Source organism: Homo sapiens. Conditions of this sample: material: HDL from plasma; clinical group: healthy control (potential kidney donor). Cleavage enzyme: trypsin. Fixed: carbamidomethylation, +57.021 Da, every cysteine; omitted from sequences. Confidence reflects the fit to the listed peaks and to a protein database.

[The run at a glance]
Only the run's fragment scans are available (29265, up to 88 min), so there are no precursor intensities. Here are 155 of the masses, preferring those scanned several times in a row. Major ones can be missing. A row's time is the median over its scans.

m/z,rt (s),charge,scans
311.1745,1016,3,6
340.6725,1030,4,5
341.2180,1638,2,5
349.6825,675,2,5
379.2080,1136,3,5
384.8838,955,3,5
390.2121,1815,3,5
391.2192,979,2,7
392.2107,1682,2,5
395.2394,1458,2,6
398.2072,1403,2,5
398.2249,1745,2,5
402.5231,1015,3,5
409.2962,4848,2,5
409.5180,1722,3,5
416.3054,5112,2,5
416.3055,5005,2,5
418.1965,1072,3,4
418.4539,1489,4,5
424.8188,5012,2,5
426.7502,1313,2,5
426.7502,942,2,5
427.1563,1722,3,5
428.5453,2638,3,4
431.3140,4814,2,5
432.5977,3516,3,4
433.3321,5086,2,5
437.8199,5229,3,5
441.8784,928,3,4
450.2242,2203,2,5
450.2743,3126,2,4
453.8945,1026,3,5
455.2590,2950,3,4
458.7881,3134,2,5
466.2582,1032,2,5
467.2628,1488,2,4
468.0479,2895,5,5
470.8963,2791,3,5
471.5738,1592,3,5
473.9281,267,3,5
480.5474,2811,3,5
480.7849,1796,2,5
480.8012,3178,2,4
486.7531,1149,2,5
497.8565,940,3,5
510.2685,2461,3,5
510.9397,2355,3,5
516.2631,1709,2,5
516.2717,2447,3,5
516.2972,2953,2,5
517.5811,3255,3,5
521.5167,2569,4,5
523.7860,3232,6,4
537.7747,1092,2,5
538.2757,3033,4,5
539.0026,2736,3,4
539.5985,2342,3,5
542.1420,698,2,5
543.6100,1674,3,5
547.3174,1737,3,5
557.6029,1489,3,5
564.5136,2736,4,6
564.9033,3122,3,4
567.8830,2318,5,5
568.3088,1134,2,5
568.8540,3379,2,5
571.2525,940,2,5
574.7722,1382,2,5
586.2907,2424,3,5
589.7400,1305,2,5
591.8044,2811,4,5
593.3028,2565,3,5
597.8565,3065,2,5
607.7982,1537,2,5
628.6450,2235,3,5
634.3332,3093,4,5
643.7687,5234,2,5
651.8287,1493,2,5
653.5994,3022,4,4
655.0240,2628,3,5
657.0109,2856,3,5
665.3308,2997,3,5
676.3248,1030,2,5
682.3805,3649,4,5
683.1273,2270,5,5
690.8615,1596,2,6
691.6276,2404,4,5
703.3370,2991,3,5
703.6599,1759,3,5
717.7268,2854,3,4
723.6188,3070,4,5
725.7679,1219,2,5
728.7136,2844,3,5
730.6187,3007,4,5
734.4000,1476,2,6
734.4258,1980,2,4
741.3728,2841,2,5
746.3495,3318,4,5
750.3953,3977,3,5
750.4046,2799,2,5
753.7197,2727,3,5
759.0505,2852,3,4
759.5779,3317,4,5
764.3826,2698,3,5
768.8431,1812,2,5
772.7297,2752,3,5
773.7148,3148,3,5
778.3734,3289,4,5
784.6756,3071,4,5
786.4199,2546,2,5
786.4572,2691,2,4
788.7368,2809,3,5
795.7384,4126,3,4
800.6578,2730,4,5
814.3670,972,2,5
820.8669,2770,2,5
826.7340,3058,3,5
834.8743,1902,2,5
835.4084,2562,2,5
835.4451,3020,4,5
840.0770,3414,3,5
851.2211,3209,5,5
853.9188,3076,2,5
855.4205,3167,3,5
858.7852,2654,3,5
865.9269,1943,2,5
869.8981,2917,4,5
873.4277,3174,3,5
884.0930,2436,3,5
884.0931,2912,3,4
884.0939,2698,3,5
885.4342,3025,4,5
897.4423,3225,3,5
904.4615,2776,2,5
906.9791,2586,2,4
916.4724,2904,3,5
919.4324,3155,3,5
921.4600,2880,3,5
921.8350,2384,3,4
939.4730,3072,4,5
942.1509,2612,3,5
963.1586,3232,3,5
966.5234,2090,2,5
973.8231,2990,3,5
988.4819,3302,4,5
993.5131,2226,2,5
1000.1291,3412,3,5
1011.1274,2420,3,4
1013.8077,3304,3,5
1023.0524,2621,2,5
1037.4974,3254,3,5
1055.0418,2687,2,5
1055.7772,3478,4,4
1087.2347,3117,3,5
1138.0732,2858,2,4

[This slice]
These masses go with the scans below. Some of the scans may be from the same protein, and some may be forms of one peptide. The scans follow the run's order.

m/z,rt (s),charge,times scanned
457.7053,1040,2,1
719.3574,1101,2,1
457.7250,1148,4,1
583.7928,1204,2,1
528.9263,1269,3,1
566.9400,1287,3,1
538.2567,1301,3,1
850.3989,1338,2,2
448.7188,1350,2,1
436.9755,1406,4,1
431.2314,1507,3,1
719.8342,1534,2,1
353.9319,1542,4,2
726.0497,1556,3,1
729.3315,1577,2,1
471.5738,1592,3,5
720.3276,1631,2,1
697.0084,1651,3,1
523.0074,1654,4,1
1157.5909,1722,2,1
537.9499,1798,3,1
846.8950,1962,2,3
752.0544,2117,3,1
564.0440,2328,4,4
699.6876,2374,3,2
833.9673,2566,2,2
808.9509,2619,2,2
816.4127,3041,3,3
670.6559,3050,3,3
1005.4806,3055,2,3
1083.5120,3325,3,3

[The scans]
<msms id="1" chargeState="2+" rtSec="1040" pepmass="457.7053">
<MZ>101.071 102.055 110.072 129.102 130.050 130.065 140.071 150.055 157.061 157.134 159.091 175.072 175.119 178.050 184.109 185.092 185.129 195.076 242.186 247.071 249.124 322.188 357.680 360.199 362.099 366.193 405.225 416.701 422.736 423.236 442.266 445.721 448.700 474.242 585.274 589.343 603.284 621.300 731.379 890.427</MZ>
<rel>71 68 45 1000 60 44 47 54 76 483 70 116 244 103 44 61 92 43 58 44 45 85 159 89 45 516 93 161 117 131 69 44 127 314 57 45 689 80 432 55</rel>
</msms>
Hits:
1) QTDM[Oxidation]TFR (45%)
From: Apolipoprotein B-100 (APOB, P04114), if the peptide is right
Labelled peaks: a(1) at 101.071; y(1) at 175.119; y(2) at 322.188; y(3)-H2O at 405.225; y(3) at 423.236; parent-H2O++ at 448.700; y(5)-CH4SO at 621.300

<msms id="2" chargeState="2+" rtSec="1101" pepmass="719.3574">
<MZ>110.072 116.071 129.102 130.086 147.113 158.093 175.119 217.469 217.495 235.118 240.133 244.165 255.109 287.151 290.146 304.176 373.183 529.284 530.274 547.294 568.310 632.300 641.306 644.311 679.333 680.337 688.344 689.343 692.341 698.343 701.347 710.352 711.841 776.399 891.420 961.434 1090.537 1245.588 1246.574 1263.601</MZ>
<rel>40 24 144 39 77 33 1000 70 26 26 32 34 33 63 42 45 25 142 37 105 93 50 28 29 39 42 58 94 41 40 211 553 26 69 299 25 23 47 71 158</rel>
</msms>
Hits:
1) FRETLEDTRDR (99%)
From: Apolipoprotein B-100 (APOB, P04114)
Labelled peaks: y(1)-NH3 at 158.093; y(1) at 175.119; b(2)-NH3 at 287.151; y(2) at 290.146; b(2) at 304.176; int(DTR) at 373.183; y(4)-H2O at 529.284; y(4) at 547.294; b(10)++ at 632.300; y(5)-H2O at 644.311; parent-H2O++ at 710.352; b(6) at 776.399; b(7) at 891.420; b(10)-H2O at 1245.588; b(10)-NH3 at 1246.574; b(10) at 1263.601

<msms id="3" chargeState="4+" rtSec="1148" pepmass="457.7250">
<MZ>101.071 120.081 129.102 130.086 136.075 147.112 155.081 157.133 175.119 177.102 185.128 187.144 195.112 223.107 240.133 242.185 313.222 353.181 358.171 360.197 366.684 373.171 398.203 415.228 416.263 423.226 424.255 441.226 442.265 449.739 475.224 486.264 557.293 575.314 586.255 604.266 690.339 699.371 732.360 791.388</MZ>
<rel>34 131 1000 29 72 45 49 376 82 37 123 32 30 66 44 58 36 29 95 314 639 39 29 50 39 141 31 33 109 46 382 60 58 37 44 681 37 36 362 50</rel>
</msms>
Hits:
1) KTGQAPGFSYTDANKN[Deamidated]K (50%)
2) KTGQAPGFSYTDAN[Deamidated]KNK (35%)
From: Cytochrome c (CYCS, P62894, Bos taurus), a common contaminant
Labelled peaks (first sequence): imm Q at 101.071; imm F at 120.081; y(1)-H2O at 129.102; y(1)-NH3 at 130.086; imm Y at 136.075; y(1) at 147.112; b(4)-NH3 at 398.203; b(4) at 415.228; b(5) at 486.264; y(5) at 575.314; y(6) at 690.339; y(7) at 791.388

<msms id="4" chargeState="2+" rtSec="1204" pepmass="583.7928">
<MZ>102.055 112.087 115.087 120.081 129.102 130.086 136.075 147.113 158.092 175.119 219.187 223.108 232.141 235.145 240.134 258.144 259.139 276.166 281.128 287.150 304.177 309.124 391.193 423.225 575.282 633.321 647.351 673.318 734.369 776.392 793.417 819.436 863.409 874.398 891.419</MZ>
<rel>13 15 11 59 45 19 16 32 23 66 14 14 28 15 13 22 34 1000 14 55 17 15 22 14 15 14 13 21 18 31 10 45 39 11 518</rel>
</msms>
Relative to scan 2, the neutral mass is about 271.13 Da lighter. The peaks in common include that scan's b(2), b(6), b(7) and y(1). Moved by the same mass: scan 2's y(4) to 276.166 (y(2) here).
Hits:
1) FRETLEDTR (99%)
From: Apolipoprotein B-100 (APOB, P04114)
Labelled peaks: imm E at 102.055; imm R-NH3 at 112.087; imm F at 120.081; y(1)-NH3 at 158.092; y(1) at 175.119; y(2)-NH3 at 259.139; y(2) at 276.166; b(2)-NH3 at 287.150; b(2) at 304.177; y(3) at 391.193; parent-NH3++ at 575.282; y(5) at 633.321; b(5) at 647.351; y(6) at 734.369; b(6) at 776.392; y(7) at 863.409; b(7)-NH3 at 874.398; b(7) at 891.419

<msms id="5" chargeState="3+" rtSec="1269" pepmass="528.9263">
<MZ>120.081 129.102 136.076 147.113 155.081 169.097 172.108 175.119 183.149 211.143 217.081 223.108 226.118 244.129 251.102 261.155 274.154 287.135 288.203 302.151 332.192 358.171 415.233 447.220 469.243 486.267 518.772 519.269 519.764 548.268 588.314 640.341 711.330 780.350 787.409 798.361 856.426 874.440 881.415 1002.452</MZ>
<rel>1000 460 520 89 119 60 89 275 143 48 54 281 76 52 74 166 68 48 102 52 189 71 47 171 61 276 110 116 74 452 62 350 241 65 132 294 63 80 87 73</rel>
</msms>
Hits:
1) KTGQAPGFSYTDANK (99%)
From: Cytochrome c (CYCS, P62894, Bos taurus), a common contaminant
Labelled peaks: imm F at 120.081; y(1)-H2O at 129.102; imm Y at 136.076; y(1) at 147.113; int(PG) at 155.081; int(AP) at 169.097; int(TD) at 217.081; int(SY-CO) at 223.108; int(APG) at 226.118; y(2)-NH3 at 244.129; int(SY) at 251.102; y(2) at 261.155; int(TGQ) at 287.135; int(PGF) at 302.151; y(3) at 332.192; int(TGQA) at 358.171; b(4) at 415.233; y(4) at 447.220; b(5)-NH3 at 469.243; b(5) at 486.267; y(5) at 548.268; b(7) at 640.341; y(6) at 711.330; y(7)-H2O at 780.350; b(8) at 787.409; y(7) at 798.361; b(9)-H2O at 856.426; b(9) at 874.440; y(9) at 1002.452

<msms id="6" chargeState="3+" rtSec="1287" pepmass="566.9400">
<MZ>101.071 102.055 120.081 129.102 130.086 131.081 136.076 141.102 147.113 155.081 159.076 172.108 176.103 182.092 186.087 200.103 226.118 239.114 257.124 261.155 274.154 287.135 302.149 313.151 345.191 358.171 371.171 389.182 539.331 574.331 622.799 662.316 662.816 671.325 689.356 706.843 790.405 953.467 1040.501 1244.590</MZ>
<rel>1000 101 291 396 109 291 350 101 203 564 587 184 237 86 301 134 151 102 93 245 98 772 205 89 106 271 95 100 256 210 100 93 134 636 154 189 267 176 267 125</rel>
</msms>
Hits:
1) TGQAPGFSYTDANKNK (99%)
From: Cytochrome c (CYCS, P62894, Bos taurus), a common contaminant
Labelled peaks: imm Q at 101.071; imm F at 120.081; y(1)-H2O at 129.102; y(1)-NH3 at 130.086; y(2)++ at 131.081; imm Y at 136.076; y(1) at 147.113; int(PG) at 155.081; b(2) at 159.076; int(QA-CO) at 172.108; int(GQ) at 186.087; int(QA) at 200.103; int(APG) at 226.118; int(GQA) at 257.124; y(2) at 261.155; b(3) at 287.135; int(PGF) at 302.149; b(4) at 358.171; int(PGFS) at 389.182; y(5) at 574.331; y(11)++ at 622.799; y(12)-H2O++ at 662.316; y(12)-NH3++ at 662.816; y(12)++ at 671.325; y(6) at 689.356; y(13)++ at 706.843; y(7) at 790.405; y(8) at 953.467; y(9) at 1040.501; y(11) at 1244.590

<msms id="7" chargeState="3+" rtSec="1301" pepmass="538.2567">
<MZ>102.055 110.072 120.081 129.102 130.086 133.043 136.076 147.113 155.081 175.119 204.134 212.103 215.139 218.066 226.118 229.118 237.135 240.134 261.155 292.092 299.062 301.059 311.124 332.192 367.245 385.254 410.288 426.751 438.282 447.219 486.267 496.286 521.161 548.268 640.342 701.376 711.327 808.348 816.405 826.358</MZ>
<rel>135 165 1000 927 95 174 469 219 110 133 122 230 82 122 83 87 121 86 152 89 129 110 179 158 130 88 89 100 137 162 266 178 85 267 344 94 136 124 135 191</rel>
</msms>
Against scan 5, this peptide measures about 27.99 Da heavier. The peaks in common include scan 5's b(5), b(7), y(1), y(2), y(3), y(4), y(5) and y(6). Shifted by that mass: that scan's y(7) to 826.358.
Hits:
1) KTGQAPGFS[Formyl]YTDANK (90%)
From: Cytochrome c (CYCS, P62894, Bos taurus), a common contaminant
Labelled peaks: imm F at 120.081; y(1)-H2O at 129.102; y(1)-NH3 at 130.086; imm Y at 136.076; y(1) at 147.113; int(PG) at 155.081; int(APG) at 226.118; y(2) at 261.155; y(3) at 332.192; y(4) at 447.219; b(5) at 486.267; y(5) at 548.268; b(7) at 640.342; y(6) at 711.327; y(7)-H2O at 808.348; y(7) at 826.358

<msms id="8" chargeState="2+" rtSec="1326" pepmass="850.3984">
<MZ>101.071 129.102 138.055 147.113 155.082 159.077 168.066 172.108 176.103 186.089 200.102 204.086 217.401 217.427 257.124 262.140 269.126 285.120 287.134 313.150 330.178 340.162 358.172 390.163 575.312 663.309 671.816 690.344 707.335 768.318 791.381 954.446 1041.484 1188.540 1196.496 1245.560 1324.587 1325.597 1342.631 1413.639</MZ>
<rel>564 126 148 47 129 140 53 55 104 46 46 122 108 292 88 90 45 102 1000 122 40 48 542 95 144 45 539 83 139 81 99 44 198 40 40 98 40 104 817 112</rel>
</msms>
Compared with scan 6, the neutral mass is about 0.98 Da heavier. Recurring here: scan 6's b(2), b(3), b(4) and y(1). Shifted by that mass: scan 6's y(2) to 262.140, y(5) to 575.312, y(6) to 690.344, y(7) to 791.381, y(8) to 954.446.
Hits:
1) TGQAPGFSYTDANKN[Deamidated]K (95%)
From: Cytochrome c (CYCS, P62894, Bos taurus), a common contaminant
Labelled peaks: imm Q at 101.071; y(1)-H2O at 129.102; y(1) at 147.113; int(PG) at 155.082; b(2) at 159.077; int(QA-CO) at 172.108; int(GQ) at 186.089; int(QA) at 200.102; int(GQA) at 257.124; y(2) at 262.140; b(3)-H2O at 269.126; b(3) at 287.134; a(4) at 330.178; b(4)-H2O at 340.162; b(4) at 358.172; y(5) at 575.312; y(12)-NH3++ at 663.309; y(12)++ at 671.816; y(6) at 690.344; y(13)++ at 707.335; y(7) at 791.381; y(8) at 954.446; y(9) at 1041.484; y(10) at 1188.540; y(11) at 1245.560; y(12)-NH3 at 1325.597; y(12) at 1342.631; y(13) at 1413.639

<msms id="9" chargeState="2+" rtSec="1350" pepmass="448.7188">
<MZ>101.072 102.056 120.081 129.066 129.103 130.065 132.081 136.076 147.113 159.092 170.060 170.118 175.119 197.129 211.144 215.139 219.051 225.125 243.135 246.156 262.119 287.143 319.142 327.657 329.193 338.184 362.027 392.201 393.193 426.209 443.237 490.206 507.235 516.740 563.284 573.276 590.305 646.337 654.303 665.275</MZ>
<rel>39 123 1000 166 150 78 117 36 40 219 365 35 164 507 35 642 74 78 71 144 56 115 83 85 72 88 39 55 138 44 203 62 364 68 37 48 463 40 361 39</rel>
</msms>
Hits:
1) EIFNM[Oxidation]AR (99%)
From: Apolipoprotein B-100 (APOB, P04114)
Labelled peaks: a(1) at 102.056; imm F at 120.081; y(1) at 175.119; a(2) at 215.139; b(2)-H2O at 225.125; b(2) at 243.135; y(2) at 246.156; int(FN) at 262.119; y(5)-NH3++ at 319.142; y(5)++ at 327.657; y(3)-CH4SO at 329.193; y(3) at 393.193; y(4)-CH4SO at 443.237; y(4)-NH3 at 490.206; y(4) at 507.235; y(5)-CH4SO at 590.305; y(5) at 654.303

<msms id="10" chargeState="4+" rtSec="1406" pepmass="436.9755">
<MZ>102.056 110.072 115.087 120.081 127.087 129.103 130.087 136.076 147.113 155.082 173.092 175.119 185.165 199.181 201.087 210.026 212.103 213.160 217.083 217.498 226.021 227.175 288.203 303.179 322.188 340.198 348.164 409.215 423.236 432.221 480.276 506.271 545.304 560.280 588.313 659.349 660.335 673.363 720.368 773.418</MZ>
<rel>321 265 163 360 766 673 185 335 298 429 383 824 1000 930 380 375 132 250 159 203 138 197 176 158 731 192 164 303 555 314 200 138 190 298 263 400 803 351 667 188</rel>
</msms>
Hits:
1) LLDHRVPQTDM[Oxidation]TFR (90%)
From: Apolipoprotein B-100 (APOB, P04114)
Labelled peaks: imm H at 110.072; imm F at 120.081; y(1) at 175.119; a(2) at 199.181; b(2) at 227.175; y(2) at 322.188; y(3) at 423.236; b(8)++ at 480.276; y(4)-CH4SO at 506.271; b(10)++ at 588.313

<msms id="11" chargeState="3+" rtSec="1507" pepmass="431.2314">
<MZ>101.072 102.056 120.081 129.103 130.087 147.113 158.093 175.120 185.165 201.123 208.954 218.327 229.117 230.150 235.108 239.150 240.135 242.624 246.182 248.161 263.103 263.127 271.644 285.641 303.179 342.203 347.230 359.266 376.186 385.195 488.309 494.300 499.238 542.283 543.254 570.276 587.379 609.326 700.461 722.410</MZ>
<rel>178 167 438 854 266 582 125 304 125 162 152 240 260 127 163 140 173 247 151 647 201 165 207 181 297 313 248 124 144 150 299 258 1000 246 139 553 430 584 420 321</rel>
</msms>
Hits:
1) NRNNALDFVTK (99%)
From: Apolipoprotein B-100 (APOB, P04114)
Labelled peaks: imm F at 120.081; y(1)-H2O at 129.103; y(1)-NH3 at 130.087; y(1) at 147.113; int(VT) at 201.123; int(LD) at 229.117; y(2)-H2O at 230.150; int(DF-CO) at 235.108; y(2) at 248.161; int(DF) at 263.103; b(5)++ at 285.641; y(3) at 347.230; int(LDF) at 376.186; b(3) at 385.195; y(4) at 494.300; b(4) at 499.238; a(5) at 542.283; b(5) at 570.276; y(5) at 609.326; y(6) at 722.410

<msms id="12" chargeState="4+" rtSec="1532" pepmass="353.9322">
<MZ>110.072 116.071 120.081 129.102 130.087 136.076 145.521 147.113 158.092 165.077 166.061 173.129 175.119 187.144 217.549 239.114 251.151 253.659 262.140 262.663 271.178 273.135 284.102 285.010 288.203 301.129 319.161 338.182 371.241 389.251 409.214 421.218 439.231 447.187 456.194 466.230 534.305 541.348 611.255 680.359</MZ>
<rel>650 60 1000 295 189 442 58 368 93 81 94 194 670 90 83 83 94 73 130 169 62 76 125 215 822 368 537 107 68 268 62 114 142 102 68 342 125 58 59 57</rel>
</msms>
Hits:
1) YHWEHTGLTLR (99%)
From: Apolipoprotein B-100 (APOB, P04114)
Labelled peaks: imm H at 110.072; imm Y at 136.076; y(1)-NH3 at 158.092; y(1) at 175.119; int(HT) at 239.114; y(2)-NH3 at 271.178; a(2) at 273.135; y(2) at 288.203; b(2) at 301.129; y(3)-H2O at 371.241; y(3) at 389.251; b(7)-H2O++ at 447.187; b(7)++ at 456.194; y(5)-H2O at 541.348

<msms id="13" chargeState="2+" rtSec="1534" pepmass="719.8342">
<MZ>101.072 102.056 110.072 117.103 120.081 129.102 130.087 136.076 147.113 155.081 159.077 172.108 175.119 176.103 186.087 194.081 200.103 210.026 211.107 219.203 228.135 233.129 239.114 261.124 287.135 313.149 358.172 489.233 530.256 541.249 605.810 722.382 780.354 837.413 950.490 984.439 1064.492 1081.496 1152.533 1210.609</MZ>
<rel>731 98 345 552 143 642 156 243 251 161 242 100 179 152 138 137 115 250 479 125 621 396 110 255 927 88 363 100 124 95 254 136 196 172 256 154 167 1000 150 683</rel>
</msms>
Hits:
1) TGQAPGFSYTD[Dehydrated]ANK (45%)
2) TGQAPGFSYT[Dehydrated]DANK (40%)
From: Cytochrome c (CYCS, P62894, Bos taurus), a common contaminant
Labelled peaks (first sequence): imm Q at 101.072; imm F at 120.081; y(1)-H2O at 129.102; y(1)-NH3 at 130.087; imm Y at 136.076; y(1) at 147.113; b(2) at 159.077; b(3) at 287.135; b(4) at 358.172; y(5) at 530.256; y(10)++ at 541.249; y(7) at 780.354; y(9) at 984.439; y(10) at 1081.496; y(11) at 1152.533

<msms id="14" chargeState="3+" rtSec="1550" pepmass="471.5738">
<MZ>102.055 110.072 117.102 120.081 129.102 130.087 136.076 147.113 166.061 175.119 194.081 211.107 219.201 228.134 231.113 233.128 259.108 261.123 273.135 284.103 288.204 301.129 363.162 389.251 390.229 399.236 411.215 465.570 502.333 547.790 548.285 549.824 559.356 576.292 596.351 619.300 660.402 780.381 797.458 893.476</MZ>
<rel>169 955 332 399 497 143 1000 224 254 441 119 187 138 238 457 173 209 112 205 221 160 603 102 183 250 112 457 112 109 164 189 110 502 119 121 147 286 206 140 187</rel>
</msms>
Same neutral mass as scan 12, in a different charge state and at about the same time. Recurring here: scan 12's b(2), y(1), y(2) and y(3).
Hits:
1) YHWEHTGLTLR (99%)
From: Apolipoprotein B-100 (APOB, P04114)
Labelled peaks: imm E at 102.055; imm H at 110.072; imm Y at 136.076; y(1) at 175.119; a(2) at 273.135; y(2) at 288.204; b(2) at 301.129; y(3) at 389.251; y(7)-H2O++ at 390.229; y(7)++ at 399.236; parent-H2O+++ at 465.570; y(4) at 502.333; y(9)-H2O++ at 547.790; y(9)-NH3++ at 548.285; y(5) at 559.356; y(6) at 660.402; y(7) at 797.458

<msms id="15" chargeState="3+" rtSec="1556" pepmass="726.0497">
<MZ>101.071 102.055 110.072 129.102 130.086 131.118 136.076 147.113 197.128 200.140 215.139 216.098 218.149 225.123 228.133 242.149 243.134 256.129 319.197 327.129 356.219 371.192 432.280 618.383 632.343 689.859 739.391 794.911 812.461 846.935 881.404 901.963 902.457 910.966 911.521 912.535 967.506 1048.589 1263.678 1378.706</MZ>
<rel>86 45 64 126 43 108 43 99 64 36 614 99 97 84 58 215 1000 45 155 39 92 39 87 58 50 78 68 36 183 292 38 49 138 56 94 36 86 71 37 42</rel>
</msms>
Hits:
1) LEIQSQVDSQHVGHSVLTAK (99%)
From: Apolipoprotein B-100 (APOB, P04114)
Labelled peaks: imm Q at 101.071; imm E at 102.055; imm H at 110.072; y(1)-H2O at 129.102; y(1)-NH3 at 130.086; y(1) at 147.113; y(2)-H2O at 200.140; a(2) at 215.139; int(QS) at 216.098; y(2) at 218.149; b(2)-H2O at 225.123; int(QV) at 228.133; int(IQ) at 242.149; b(2) at 243.134; y(3) at 319.197; b(3) at 356.219; int(EIQ) at 371.192; y(4) at 432.280; y(6) at 618.383; y(12)++ at 632.343; y(13)++ at 689.859; y(14)++ at 739.391; y(15)-NH3++ at 794.911; y(8) at 812.461; y(16)++ at 846.935; y(17)-H2O++ at 901.963; y(17)-NH3++ at 902.457; y(17)++ at 910.966; y(18)++ at 967.506; y(10) at 1048.589; y(12) at 1263.678; y(13) at 1378.706

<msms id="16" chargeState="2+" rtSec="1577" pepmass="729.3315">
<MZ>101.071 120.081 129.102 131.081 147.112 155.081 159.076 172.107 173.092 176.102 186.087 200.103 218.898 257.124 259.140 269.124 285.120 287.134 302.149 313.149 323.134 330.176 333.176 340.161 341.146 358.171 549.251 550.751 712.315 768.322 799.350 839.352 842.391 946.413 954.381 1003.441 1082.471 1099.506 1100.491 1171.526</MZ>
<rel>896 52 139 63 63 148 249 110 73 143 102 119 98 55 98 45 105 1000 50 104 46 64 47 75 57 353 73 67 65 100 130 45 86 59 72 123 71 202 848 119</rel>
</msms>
Compared with scan 8, this peptide measures about 242.13 Da lighter. Recurring here: that scan's b(2), b(3), b(4) and y(1). Shifted by that mass: that scan's y(5) to 333.176 (y(3) here), y(7) to 549.251 (y(5) here), y(8) to 712.315 (y(6) here), y(9) to 799.350 (y(7) here), y(10) to 946.413 (y(8) here).
Hits:
1) TGQAPGFSYTDAN[Deamidated]K (95%)
From: Cytochrome c (CYCS, P62894, Bos taurus), a common contaminant
Labelled peaks: imm Q at 101.071; imm F at 120.081; y(1)-H2O at 129.102; a(2) at 131.081; y(1) at 147.112; int(PG) at 155.081; b(2) at 159.076; int(QA-CO) at 172.107; int(GQ) at 186.087; int(QA) at 200.103; int(GQA) at 257.124; a(3) at 259.140; b(3)-H2O at 269.124; b(3) at 287.134; int(PGF) at 302.149; a(4) at 330.176; y(3) at 333.176; b(4)-H2O at 340.161; b(4)-NH3 at 341.146; b(4) at 358.171; y(5) at 549.251; y(10)++ at 550.751; y(6) at 712.315; y(7) at 799.350; y(8) at 946.413; y(9) at 1003.441; y(10)-H2O at 1082.471; y(10) at 1100.491; y(11) at 1171.526

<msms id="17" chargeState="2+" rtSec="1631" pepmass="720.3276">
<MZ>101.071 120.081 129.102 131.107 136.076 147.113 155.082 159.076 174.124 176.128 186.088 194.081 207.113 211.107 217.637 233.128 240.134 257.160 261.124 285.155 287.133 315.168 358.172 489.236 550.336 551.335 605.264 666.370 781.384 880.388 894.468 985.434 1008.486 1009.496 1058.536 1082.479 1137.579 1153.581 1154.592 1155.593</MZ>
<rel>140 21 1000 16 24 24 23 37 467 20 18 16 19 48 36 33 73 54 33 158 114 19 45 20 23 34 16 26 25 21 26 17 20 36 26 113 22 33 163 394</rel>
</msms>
Hits:
1) TGQAPGFSYTDAN[Ammonia-loss]K (25%)
From: Cytochrome c (CYCS, P62894, Bos taurus), a common contaminant, if the peptide is right
Labelled peaks: imm Q at 101.071; imm F at 120.081; y(1)-H2O at 129.102; imm Y at 136.076; y(1) at 147.113; b(2) at 159.076; b(3) at 287.133; y(3) at 315.168; b(4) at 358.172; y(9) at 985.434; y(10) at 1082.479

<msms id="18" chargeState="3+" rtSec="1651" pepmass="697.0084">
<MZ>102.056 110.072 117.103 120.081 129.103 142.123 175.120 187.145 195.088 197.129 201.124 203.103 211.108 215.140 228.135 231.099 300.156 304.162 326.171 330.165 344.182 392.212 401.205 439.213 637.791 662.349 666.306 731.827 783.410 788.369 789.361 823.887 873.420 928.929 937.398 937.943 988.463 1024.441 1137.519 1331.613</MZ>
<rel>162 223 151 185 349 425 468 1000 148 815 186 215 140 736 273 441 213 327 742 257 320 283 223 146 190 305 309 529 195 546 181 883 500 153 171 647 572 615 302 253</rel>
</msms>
Hits:
1) ITEVALMGHLSCDTKEER (99%)
From: Apolipoprotein B-100 (APOB, P04114)
Labelled peaks: imm E at 102.056; imm H at 110.072; y(1) at 175.120; a(2) at 187.145; int(GH) at 195.088; b(2)-H2O at 197.129; int(LS) at 201.124; int(TE-CO) at 203.103; b(2) at 215.140; int(TE) at 231.099; int(EVA) at 300.156; y(2) at 304.162; b(3)-H2O at 326.171; int(TEV) at 330.165; b(3) at 344.182; int(TEVA) at 401.205; int(LMGH) at 439.213; y(10)++ at 637.791; y(5) at 662.349; y(11)++ at 666.306; y(12)++ at 731.827; y(13)++ at 788.369; y(14)++ at 823.887; y(15)++ at 873.420; y(16)++ at 937.943; y(17)++ at 988.463; y(8) at 1024.441; y(9) at 1137.519; y(11) at 1331.613

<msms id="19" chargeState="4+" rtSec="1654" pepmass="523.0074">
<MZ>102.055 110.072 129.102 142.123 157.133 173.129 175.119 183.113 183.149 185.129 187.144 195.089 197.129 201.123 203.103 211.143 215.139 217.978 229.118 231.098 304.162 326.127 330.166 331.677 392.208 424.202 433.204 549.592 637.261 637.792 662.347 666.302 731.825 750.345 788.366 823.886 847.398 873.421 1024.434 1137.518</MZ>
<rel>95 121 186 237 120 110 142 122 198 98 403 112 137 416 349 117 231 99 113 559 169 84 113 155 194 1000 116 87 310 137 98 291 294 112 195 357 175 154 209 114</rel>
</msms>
The same neutral mass as scan 18, in a different charge state and at about the same time. Shared peaks include scan 18's y(8), y(9), y(10)++, y(11)++, y(12)++, y(13)++, y(14)++ and y(15)++.
Hits:
1) ITEVALMGHLSCDTKEER (99%)
From: Apolipoprotein B-100 (APOB, P04114)
Labelled peaks: imm E at 102.055; imm H at 110.072; int(AL-CO) at 157.133; int(LS-CO) at 173.129; y(1) at 175.119; int(LS-H2O) at 183.113; int(AL) at 185.129; a(2) at 187.144; int(GH) at 195.089; b(2)-H2O at 197.129; int(LS) at 201.123; int(TE-CO) at 203.103; b(2) at 215.139; int(EV) at 229.118; int(TE) at 231.098; y(2) at 304.162; int(MGH) at 326.127; int(TEV) at 330.166; y(5)++ at 331.677; y(3) at 433.204; y(14)+++ at 549.592; y(10)++ at 637.792; y(5) at 662.347; y(11)++ at 666.302; y(12)++ at 731.825; y(13)++ at 788.366; y(14)++ at 823.886; y(15)++ at 873.421; y(8) at 1024.434; y(9) at 1137.518

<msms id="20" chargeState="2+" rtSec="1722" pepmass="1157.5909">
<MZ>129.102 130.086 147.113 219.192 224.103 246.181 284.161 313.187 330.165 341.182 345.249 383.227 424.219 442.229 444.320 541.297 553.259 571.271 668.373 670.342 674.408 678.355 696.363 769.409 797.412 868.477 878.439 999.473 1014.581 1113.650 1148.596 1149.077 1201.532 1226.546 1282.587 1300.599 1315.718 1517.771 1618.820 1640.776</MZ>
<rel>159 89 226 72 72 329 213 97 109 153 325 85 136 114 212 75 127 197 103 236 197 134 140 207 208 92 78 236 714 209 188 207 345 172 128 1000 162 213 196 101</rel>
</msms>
Hits:
1) VTTVASHTSDSDVPSGVTEVVVK (99%)
From: Clusterin (CLU, P10909)
Labelled peaks: y(1)-H2O at 129.102; y(1)-NH3 at 130.086; y(1) at 147.113; y(2) at 246.181; b(3)-H2O at 284.161; int(VTE) at 330.165; int(VPSG) at 341.182; y(3) at 345.249; b(4)-H2O at 383.227; int(PSGVT) at 442.229; y(4) at 444.320; b(6)-H2O at 541.297; int(PSGVTE) at 571.271; a(7) at 668.373; y(6) at 674.408; b(7)-H2O at 678.355; b(7) at 696.363; b(8) at 797.412; y(17)++ at 878.439; b(10) at 999.473; y(10) at 1014.581; y(11) at 1113.650; parent-NH3++ at 1149.077; b(12) at 1201.532; b(13)-H2O at 1282.587; b(13) at 1300.599; y(13) at 1315.718; y(15) at 1517.771; y(16) at 1618.820; b(17) at 1640.776

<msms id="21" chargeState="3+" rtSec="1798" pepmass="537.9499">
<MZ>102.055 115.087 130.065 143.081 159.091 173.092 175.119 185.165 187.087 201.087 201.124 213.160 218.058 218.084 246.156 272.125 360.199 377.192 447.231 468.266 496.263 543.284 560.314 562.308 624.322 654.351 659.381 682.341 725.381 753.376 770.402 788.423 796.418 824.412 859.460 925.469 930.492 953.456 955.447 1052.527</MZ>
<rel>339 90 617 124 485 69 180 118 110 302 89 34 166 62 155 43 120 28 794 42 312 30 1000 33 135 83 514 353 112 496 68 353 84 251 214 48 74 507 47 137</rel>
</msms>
Hits:
1) RGPGGAWAAEVISNAR (99%)
From: Serum amyloid A-2 protein (SAA2, P0DJI9)
Labelled peaks: imm E at 102.055; int(AA-CO) at 115.087; int(AA) at 143.081; imm W at 159.091; int(AE-CO) at 173.092; y(1) at 175.119; int(VI-CO) at 185.165; int(AE) at 201.087; int(IS) at 201.124; int(VI) at 213.160; y(2) at 246.156; int(AAE) at 272.125; y(3) at 360.199; b(8)++ at 377.192; y(4) at 447.231; a(6) at 468.266; b(6) at 496.263; y(5)-NH3 at 543.284; y(5) at 560.314; y(6) at 659.381; b(7) at 682.341; a(8) at 725.381; b(8) at 753.376; y(7) at 788.423; a(9) at 796.418; b(9) at 824.412; y(8) at 859.460; y(9) at 930.492; b(10) at 953.456; b(11) at 1052.527

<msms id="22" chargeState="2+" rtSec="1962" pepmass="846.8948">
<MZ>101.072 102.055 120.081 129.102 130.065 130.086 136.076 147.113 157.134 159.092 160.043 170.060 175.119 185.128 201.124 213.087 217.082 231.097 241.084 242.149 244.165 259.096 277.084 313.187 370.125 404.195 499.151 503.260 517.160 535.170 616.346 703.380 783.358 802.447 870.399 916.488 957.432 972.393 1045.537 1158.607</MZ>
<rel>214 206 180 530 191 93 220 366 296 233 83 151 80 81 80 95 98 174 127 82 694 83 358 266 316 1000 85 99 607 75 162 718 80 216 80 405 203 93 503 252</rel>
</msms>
Hits:
1) EEEM[Oxidation]LENVSLVCPK (99%)
From: Apolipoprotein B-100 (APOB, P04114)
Labelled peaks: a(1) at 102.055; y(1)-H2O at 129.102; y(1)-NH3 at 130.086; y(1) at 147.113; int(SL) at 201.124; a(2) at 231.097; b(2)-H2O at 241.084; y(2) at 244.165; b(2) at 259.096; int(EM[Oxidation]) at 277.084; b(3)-H2O at 370.125; y(3) at 404.195; y(4) at 503.260; b(4)-H2O at 517.160; b(4) at 535.170; y(5) at 616.346; y(6) at 703.380; y(7) at 802.447; y(8) at 916.488; b(8)-H2O at 972.393; y(9) at 1045.537; y(10) at 1158.607

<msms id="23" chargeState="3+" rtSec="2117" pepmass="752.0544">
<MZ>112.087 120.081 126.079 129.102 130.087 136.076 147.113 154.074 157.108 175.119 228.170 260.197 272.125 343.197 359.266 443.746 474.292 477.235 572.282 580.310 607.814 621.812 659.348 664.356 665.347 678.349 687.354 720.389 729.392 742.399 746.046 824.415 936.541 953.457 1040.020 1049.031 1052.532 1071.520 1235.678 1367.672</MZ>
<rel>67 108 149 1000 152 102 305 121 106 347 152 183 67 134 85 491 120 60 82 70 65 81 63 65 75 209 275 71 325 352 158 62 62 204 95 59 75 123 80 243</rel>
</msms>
Hits:
1) RGPGGAWAAEVISN[Deamidated]ARENIQR selected as M+1 (85%)
From: Serum amyloid A-2 protein (SAA2, P0DJI9)
Labelled peaks: imm R-NH3 at 112.087; y(1)-H2O at 157.108; y(1) at 175.119; int(AAE) at 272.125; y(7)++ at 443.746; b(10)++ at 477.235; y(5) at 659.348; parent-NH3+++ at 746.046; b(9) at 824.415; b(10) at 953.457; b(20)++ at 1040.020; y(20)++ at 1049.031; b(11) at 1052.532; y(9)-NH3 at 1071.520; b(14) at 1367.672

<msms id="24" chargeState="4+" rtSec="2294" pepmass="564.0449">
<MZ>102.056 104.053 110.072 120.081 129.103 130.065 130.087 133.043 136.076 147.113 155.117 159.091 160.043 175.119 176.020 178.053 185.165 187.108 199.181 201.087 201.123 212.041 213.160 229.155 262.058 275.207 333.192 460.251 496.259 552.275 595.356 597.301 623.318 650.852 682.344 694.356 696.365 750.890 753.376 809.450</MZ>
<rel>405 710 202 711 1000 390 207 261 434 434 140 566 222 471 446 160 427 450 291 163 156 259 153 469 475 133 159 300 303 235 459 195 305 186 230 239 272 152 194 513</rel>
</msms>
Hits:
1) RGPGGAWAAEVISNAREN[Deamidated]IQR (20%)
2) RGPGGAWAAEVISN[Deamidated]ARENIQR (15%)
3) RGPGGAWAAEVISNARENIQ[Deamidated]R (10%)
From: Serum amyloid A-2 protein (SAA2, P0DJI9), if the peptide is right
Labelled peaks (first sequence): imm E at 102.056; imm W at 159.091; y(1) at 175.119; b(6) at 496.259; y(11)++ at 650.852; b(7) at 682.344; y(13)++ at 750.890; b(8) at 753.376

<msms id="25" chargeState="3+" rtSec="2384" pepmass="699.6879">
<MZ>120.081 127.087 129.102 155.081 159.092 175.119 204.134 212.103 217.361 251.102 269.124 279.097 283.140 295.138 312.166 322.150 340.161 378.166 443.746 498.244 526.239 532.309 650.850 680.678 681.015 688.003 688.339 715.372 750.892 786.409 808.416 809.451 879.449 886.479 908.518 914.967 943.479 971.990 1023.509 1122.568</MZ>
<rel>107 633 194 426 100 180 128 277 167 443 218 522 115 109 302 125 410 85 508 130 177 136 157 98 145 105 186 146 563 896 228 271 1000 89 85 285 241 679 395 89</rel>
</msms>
Hits:
1) GPGGAWAAEVISN[Deamidated]ARENIQR (95%)
From: Serum amyloid A-2 protein (SAA2, P0DJI9)
Labelled peaks: a(2) at 127.087; b(2) at 155.081; imm W at 159.092; y(1) at 175.119; b(3) at 212.103; b(4) at 269.124; int(PGGA) at 283.140; a(5) at 312.166; b(5)-H2O at 322.150; b(5) at 340.161; y(7)++ at 443.746; a(6) at 498.244; b(6) at 526.239; y(11)++ at 650.850; y(19)+++ at 680.678; y(19)+++ isotope at 681.015; y(12)++ at 715.372; y(13)++ at 750.892; y(14)++ at 786.409; y(15)++ at 879.449; y(7) at 886.479; y(16)++ at 914.967; y(17)++ at 943.479; y(18)++ at 971.990

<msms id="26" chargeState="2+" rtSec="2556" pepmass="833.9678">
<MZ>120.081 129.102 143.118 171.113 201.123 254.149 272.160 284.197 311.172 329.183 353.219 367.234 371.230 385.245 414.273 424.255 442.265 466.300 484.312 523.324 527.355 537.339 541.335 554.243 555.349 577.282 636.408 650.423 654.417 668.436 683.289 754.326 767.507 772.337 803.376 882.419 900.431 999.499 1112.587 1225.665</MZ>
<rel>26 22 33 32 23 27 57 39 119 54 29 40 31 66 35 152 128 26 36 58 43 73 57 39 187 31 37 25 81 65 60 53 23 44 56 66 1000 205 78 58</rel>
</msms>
Hits:
1) GIISALLVPPETEEAK (99%)
From: Apolipoprotein B-100 (APOB, P04114)
Labelled peaks: y(1)-H2O at 129.102; a(2) at 143.118; b(2) at 171.113; y(2)-NH3 at 201.123; int(ISA-H2O) at 254.149; int(ISA) at 272.160; b(3) at 284.197; y(3)-H2O at 329.183; b(4)-H2O at 353.219; b(4) at 371.230; int(IISA) at 385.245; a(5) at 414.273; b(5)-H2O at 424.255; b(5) at 442.265; a(6) at 527.355; b(6)-H2O at 537.339; int(PPETE) at 554.243; b(6) at 555.349; y(5) at 577.282; b(7)-H2O at 650.423; b(7) at 668.436; int(PPETEE) at 683.289; b(8) at 767.507; y(7) at 803.376; y(8)-H2O at 882.419; y(8) at 900.431; y(9) at 999.499; y(10) at 1112.587; y(11) at 1225.665

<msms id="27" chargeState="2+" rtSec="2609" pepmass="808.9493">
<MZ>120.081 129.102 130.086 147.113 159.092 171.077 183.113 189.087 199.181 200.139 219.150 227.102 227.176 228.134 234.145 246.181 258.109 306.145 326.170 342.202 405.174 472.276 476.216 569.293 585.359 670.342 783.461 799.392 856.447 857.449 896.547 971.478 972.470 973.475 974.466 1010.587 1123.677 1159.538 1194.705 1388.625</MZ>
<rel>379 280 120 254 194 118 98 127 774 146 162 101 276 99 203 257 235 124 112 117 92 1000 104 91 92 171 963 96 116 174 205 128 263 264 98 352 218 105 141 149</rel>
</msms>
Hits:
1) TSSFALNLPTLPEVK (99%)
From: Apolipoprotein B-100 (APOB, P04114)
Labelled peaks: imm F at 120.081; y(1)-H2O at 129.102; y(1)-NH3 at 130.086; y(1) at 147.113; b(2)-H2O at 171.077; b(2) at 189.087; int(LN-CO) at 200.139; int(PE) at 227.102; int(LN) at 228.134; y(2) at 246.181; b(3)-H2O at 258.109; int(SFA) at 306.145; int(PEV) at 326.170; b(4)-H2O at 405.174; y(4) at 472.276; b(5)-H2O at 476.216; y(5) at 585.359; y(7) at 783.461; y(8) at 896.547; y(9) at 1010.587; y(10) at 1123.677; y(11) at 1194.705

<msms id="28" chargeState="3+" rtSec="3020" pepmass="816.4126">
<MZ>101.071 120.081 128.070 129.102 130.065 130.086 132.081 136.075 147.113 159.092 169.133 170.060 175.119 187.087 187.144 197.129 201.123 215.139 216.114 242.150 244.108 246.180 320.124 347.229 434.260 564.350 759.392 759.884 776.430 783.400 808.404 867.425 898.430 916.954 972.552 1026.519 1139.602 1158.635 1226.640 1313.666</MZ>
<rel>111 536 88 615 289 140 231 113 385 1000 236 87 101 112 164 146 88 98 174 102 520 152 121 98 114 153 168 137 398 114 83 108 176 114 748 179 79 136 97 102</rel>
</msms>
Hits:
1) TIDQM[Oxidation]LNSELQWPVPDIYLR (90%)
From: Apolipoprotein B-100 (APOB, P04114)
Labelled peaks: imm Q at 101.071; imm Y at 136.075; imm W at 159.092; y(1) at 175.119; a(2) at 187.144; b(2)-H2O at 197.129; b(2) at 215.139; y(4) at 564.350; y(6) at 776.430; y(8) at 972.552; y(9) at 1158.635

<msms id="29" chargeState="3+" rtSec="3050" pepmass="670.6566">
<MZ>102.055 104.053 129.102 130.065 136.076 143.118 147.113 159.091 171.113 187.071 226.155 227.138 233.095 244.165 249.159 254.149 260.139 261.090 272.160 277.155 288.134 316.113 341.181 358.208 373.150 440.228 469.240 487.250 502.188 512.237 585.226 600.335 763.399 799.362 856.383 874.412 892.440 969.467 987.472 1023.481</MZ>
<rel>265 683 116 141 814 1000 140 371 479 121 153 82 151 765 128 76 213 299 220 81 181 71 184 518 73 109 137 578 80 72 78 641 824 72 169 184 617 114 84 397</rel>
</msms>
Hits:
1) GITWGEETLMEYLENPK (99%)
From: Cytochrome c (CYCS, P62894, Bos taurus), a common contaminant
Labelled peaks: imm E at 102.055; imm M at 104.053; y(1)-H2O at 129.102; imm Y at 136.076; a(2) at 143.118; y(1) at 147.113; imm W at 159.091; b(2) at 171.113; int(GE) at 187.071; y(2)-H2O at 226.155; y(2)-NH3 at 227.138; int(ME-CO) at 233.095; y(2) at 244.165; int(YL-CO) at 249.159; b(3)-H2O at 254.149; int(TW-CO) at 260.139; int(ME) at 261.090; b(3) at 272.160; int(YL) at 277.155; int(TW) at 288.134; int(GEE) at 316.113; y(3)-NH3 at 341.181; y(3) at 358.208; int(WGE) at 373.150; b(4)-H2O at 440.228; y(4)-H2O at 469.240; y(4) at 487.250; y(5) at 600.335; y(6) at 763.399; b(8)-H2O at 856.383; y(7) at 892.440; b(9)-H2O at 969.467; b(9) at 987.472; y(8) at 1023.481

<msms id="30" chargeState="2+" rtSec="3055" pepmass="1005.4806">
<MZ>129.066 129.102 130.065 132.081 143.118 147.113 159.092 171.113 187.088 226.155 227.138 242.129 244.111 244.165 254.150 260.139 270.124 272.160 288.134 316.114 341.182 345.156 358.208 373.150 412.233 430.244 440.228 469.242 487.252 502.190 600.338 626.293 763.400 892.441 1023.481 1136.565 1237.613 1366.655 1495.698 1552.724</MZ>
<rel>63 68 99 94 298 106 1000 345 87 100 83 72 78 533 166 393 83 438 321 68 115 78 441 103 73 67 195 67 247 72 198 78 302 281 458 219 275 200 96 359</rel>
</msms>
Same neutral mass as scan 29, in a different charge state and at about the same time. Shared peaks include scan 29's y(1), y(2), y(3), y(4), y(5), y(6), y(7) and y(8).
Hits:
1) GITWGEETLMEYLENPK (99%)
From: Cytochrome c (CYCS, P62894, Bos taurus), a common contaminant
Labelled peaks: y(1)-H2O at 129.102; a(2) at 143.118; y(1) at 147.113; imm W at 159.092; b(2) at 171.113; y(2)-H2O at 226.155; y(2)-NH3 at 227.138; y(2) at 244.165; b(3)-H2O at 254.150; int(TW-CO) at 260.139; int(TW-H2O) at 270.124; b(3) at 272.160; int(TW) at 288.134; int(GEE) at 316.114; y(3)-NH3 at 341.182; int(TWG) at 345.156; y(3) at 358.208; int(WGE) at 373.150; b(4)-H2O at 440.228; y(4)-H2O at 469.242; y(4) at 487.252; int(WGEE) at 502.190; y(5) at 600.338; b(6)-H2O at 626.293; y(6) at 763.400; y(7) at 892.441; y(8) at 1023.481; y(9) at 1136.565; y(10) at 1237.613; y(11) at 1366.655; y(12) at 1495.698; y(13) at 1552.724

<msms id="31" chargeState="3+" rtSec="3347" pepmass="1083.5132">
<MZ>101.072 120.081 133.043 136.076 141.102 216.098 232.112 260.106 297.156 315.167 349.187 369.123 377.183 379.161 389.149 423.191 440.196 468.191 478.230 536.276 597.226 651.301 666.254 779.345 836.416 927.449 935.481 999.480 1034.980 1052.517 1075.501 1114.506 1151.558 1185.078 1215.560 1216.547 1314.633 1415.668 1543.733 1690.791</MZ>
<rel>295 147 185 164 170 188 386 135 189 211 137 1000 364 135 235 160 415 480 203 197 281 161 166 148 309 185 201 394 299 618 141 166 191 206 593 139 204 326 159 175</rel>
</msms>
Hits: no peptide assigned

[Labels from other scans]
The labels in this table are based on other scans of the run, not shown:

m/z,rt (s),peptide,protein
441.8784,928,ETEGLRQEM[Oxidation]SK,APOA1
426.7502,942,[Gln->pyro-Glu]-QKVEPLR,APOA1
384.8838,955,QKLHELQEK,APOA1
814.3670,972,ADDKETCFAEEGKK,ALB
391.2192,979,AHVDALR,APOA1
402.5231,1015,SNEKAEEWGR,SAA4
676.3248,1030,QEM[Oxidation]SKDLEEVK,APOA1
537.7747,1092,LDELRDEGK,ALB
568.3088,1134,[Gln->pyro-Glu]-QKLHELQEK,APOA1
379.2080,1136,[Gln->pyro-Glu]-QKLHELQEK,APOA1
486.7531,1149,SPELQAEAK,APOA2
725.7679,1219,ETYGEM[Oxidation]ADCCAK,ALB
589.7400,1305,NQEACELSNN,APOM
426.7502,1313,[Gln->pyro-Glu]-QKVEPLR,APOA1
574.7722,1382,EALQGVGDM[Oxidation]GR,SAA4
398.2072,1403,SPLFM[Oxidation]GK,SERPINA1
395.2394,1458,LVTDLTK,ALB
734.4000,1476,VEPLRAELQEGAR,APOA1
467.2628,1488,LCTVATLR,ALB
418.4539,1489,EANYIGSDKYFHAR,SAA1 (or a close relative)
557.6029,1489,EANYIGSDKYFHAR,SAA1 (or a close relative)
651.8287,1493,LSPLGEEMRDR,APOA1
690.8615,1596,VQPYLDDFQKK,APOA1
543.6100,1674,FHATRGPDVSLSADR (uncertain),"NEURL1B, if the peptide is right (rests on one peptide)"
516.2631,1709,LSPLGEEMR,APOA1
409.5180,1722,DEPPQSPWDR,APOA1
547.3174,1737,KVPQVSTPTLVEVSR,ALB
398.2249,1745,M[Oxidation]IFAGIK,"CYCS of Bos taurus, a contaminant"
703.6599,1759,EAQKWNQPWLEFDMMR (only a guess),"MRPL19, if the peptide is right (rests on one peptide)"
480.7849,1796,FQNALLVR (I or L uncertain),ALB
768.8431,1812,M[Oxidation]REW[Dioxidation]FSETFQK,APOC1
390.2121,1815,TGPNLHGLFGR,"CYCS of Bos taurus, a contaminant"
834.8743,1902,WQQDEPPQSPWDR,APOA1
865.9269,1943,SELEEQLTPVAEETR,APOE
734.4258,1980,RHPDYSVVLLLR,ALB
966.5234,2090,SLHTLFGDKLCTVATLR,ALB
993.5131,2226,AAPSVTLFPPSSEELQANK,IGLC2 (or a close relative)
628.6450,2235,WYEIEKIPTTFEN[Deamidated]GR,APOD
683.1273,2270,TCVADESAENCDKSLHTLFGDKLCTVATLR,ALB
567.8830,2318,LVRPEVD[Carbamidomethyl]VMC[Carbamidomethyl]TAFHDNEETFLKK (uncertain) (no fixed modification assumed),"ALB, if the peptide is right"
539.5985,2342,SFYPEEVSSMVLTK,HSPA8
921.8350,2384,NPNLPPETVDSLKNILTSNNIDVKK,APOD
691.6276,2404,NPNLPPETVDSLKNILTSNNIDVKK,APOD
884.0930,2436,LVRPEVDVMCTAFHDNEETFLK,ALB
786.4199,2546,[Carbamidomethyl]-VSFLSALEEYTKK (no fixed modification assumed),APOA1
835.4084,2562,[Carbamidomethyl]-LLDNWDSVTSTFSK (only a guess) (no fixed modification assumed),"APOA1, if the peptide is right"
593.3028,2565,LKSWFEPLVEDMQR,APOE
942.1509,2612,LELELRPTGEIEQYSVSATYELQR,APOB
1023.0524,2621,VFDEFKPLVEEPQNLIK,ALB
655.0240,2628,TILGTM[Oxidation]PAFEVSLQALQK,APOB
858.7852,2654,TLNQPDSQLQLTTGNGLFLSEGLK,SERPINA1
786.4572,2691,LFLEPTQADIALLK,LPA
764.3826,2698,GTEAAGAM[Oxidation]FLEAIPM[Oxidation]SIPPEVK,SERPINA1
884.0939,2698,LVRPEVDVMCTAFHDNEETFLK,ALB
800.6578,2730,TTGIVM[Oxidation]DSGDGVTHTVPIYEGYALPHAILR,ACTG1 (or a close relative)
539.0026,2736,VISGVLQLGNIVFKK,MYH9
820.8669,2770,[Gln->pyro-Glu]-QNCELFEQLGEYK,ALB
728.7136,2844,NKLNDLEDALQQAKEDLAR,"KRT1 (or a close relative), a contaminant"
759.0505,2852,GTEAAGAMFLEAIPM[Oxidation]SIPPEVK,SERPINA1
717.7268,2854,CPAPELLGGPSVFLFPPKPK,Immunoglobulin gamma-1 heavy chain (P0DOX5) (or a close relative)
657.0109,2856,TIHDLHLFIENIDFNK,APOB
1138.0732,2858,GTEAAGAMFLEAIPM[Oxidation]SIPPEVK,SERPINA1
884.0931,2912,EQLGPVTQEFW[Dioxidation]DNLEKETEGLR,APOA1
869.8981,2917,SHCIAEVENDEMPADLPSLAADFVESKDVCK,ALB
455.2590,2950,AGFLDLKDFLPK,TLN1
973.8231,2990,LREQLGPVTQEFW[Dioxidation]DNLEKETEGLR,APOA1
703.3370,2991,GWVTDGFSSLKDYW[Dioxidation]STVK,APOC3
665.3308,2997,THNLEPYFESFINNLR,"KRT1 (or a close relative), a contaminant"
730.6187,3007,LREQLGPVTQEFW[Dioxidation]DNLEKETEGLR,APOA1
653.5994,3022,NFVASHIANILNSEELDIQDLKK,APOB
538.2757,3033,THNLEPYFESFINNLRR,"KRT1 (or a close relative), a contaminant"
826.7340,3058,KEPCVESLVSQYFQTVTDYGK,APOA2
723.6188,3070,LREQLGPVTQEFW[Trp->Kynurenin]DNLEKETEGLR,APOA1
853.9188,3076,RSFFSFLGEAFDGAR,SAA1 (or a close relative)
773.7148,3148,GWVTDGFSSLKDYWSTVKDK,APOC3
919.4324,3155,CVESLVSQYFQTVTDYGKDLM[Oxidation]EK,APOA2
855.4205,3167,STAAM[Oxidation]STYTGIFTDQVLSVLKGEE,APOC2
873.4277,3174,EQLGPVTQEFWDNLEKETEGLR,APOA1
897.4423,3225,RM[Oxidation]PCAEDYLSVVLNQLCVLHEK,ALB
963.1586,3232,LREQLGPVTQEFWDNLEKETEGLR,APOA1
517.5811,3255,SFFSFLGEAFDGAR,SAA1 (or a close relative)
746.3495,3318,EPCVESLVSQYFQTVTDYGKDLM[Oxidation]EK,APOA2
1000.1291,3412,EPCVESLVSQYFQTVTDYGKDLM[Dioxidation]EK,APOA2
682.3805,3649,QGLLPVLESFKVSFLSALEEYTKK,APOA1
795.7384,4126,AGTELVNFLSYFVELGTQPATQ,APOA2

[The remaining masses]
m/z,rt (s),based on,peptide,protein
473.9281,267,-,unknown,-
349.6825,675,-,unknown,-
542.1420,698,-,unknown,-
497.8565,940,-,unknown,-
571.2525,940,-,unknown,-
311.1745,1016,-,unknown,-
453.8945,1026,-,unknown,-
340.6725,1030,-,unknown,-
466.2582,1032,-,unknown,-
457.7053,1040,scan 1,QTDM[Oxidation]TFR (only a guess),"APOB, if the peptide is right"
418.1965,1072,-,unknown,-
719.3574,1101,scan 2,FRETLEDTRDR,APOB
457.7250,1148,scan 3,KTGQAPGFSYTDANKN[Deamidated]K (site uncertain),"CYCS of Bos taurus, a contaminant"
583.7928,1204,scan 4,FRETLEDTR,APOB
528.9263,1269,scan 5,KTGQAPGFSYTDANK,"CYCS of Bos taurus, a contaminant"
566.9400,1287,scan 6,TGQAPGFSYTDANKNK,"CYCS of Bos taurus, a contaminant"
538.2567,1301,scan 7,KTGQAPGFS[Formyl]YTDANK,"CYCS of Bos taurus, a contaminant"
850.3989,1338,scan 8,TGQAPGFSYTDANKN[Deamidated]K,"CYCS of Bos taurus, a contaminant"
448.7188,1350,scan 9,EIFNM[Oxidation]AR,APOB
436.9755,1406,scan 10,LLDHRVPQTDM[Oxidation]TFR,APOB
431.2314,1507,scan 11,NRNNALDFVTK,APOB
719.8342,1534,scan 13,TGQAPGFSYTD[Dehydrated]ANK (site uncertain),"CYCS of Bos taurus, a contaminant"
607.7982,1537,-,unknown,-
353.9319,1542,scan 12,YHWEHTGLTLR,APOB
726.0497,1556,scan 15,LEIQSQVDSQHVGHSVLTAK,APOB
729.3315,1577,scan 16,TGQAPGFSYTDAN[Deamidated]K,"CYCS of Bos taurus, a contaminant"
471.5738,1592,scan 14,YHWEHTGLTLR,APOB
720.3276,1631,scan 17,TGQAPGFSYTDAN[Ammonia-loss]K (only a guess),"CYCS of Bos taurus, a contaminant, if the peptide is right"
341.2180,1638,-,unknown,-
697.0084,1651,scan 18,ITEVALMGHLSCDTKEER,APOB
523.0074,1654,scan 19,ITEVALMGHLSCDTKEER,APOB
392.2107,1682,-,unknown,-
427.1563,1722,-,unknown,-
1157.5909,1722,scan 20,VTTVASHTSDSDVPSGVTEVVVK,CLU
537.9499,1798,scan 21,RGPGGAWAAEVISNAR,SAA2
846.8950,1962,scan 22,EEEM[Oxidation]LENVSLVCPK,APOB
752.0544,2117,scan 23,RGPGGAWAAEVISN[Deamidated]ARENIQR selected as M+1,SAA2
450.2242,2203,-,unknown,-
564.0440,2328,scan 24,RGPGGAWAAEVISNAREN[Deamidated]IQR (only a guess),"SAA2, if the peptide is right"
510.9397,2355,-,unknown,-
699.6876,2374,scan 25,GPGGAWAAEVISN[Deamidated]ARENIQR,SAA2
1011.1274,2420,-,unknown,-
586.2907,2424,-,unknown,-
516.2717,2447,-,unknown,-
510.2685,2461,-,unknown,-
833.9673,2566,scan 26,GIISALLVPPETEEAK,APOB
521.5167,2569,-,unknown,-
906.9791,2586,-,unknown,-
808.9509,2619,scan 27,TSSFALNLPTLPEVK,APOB
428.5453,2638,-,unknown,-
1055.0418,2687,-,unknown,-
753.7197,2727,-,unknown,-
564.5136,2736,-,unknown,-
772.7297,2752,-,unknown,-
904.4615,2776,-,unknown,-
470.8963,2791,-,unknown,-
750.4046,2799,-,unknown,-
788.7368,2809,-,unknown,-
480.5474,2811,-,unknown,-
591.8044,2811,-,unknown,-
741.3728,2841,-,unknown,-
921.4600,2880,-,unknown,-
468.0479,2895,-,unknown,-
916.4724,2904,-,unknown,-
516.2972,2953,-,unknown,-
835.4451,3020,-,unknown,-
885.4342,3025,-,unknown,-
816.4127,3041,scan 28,TIDQM[Oxidation]LNSELQWPVPDIYLR,APOB
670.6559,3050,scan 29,GITWGEETLMEYLENPK,"CYCS of Bos taurus, a contaminant"
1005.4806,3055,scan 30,GITWGEETLMEYLENPK,"CYCS of Bos taurus, a contaminant"
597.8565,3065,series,"probably an ethoxylated polymer, in a series with steps of C2H4O",-
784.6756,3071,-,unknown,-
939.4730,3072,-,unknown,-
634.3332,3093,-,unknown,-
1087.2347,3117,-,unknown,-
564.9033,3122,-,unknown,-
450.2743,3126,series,"probably an ethoxylated polymer, in a series with steps of C2H4O",-
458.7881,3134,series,"probably an ethoxylated polymer, in a series with steps of C2H4O",-
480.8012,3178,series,"probably an ethoxylated polymer, in a series with steps of C2H4O",-
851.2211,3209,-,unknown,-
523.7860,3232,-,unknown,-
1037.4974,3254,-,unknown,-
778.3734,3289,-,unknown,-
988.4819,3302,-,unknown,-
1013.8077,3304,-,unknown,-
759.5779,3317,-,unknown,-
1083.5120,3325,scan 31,unknown,-
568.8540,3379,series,"probably an ethoxylated polymer, in a series with steps of C2H4O",-
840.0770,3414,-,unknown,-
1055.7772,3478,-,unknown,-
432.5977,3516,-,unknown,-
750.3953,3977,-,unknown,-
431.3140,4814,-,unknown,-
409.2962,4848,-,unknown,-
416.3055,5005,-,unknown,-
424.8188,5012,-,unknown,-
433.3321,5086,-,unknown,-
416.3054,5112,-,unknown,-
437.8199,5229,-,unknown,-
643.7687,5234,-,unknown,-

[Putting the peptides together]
- Scans 2, 4, 9, 10, 11, 12, 14, 15, 18, 19, 22, 26, 27 and 28: 12 peptides of Apolipoprotein B-100 (APOB, P04114). These scans cover residues 28-41, 159-174, 428-434, 1101-1118, 1211-1224, 2512-2522, 2675-2694, 2986-3005, 3211-3221, 3776-3790 and 4088-4098 of its 4563 residues. Scan 1 may belong here too.
- Scans 3, 5, 6, 7, 8, 13, 16, 29 and 30: 5 peptides of Cytochrome c (CYCS, P62894, Bos taurus), a common contaminant. These scans cover residues 40-73 of its 105 residues. Scan 17 may belong here too.
- Scans 21, 23 and 25: 3 peptides of Serum amyloid A-2 protein (SAA2, P0DJI9). These scans cover residues 65-85 of its 122 residues. Scan 24 may belong here too.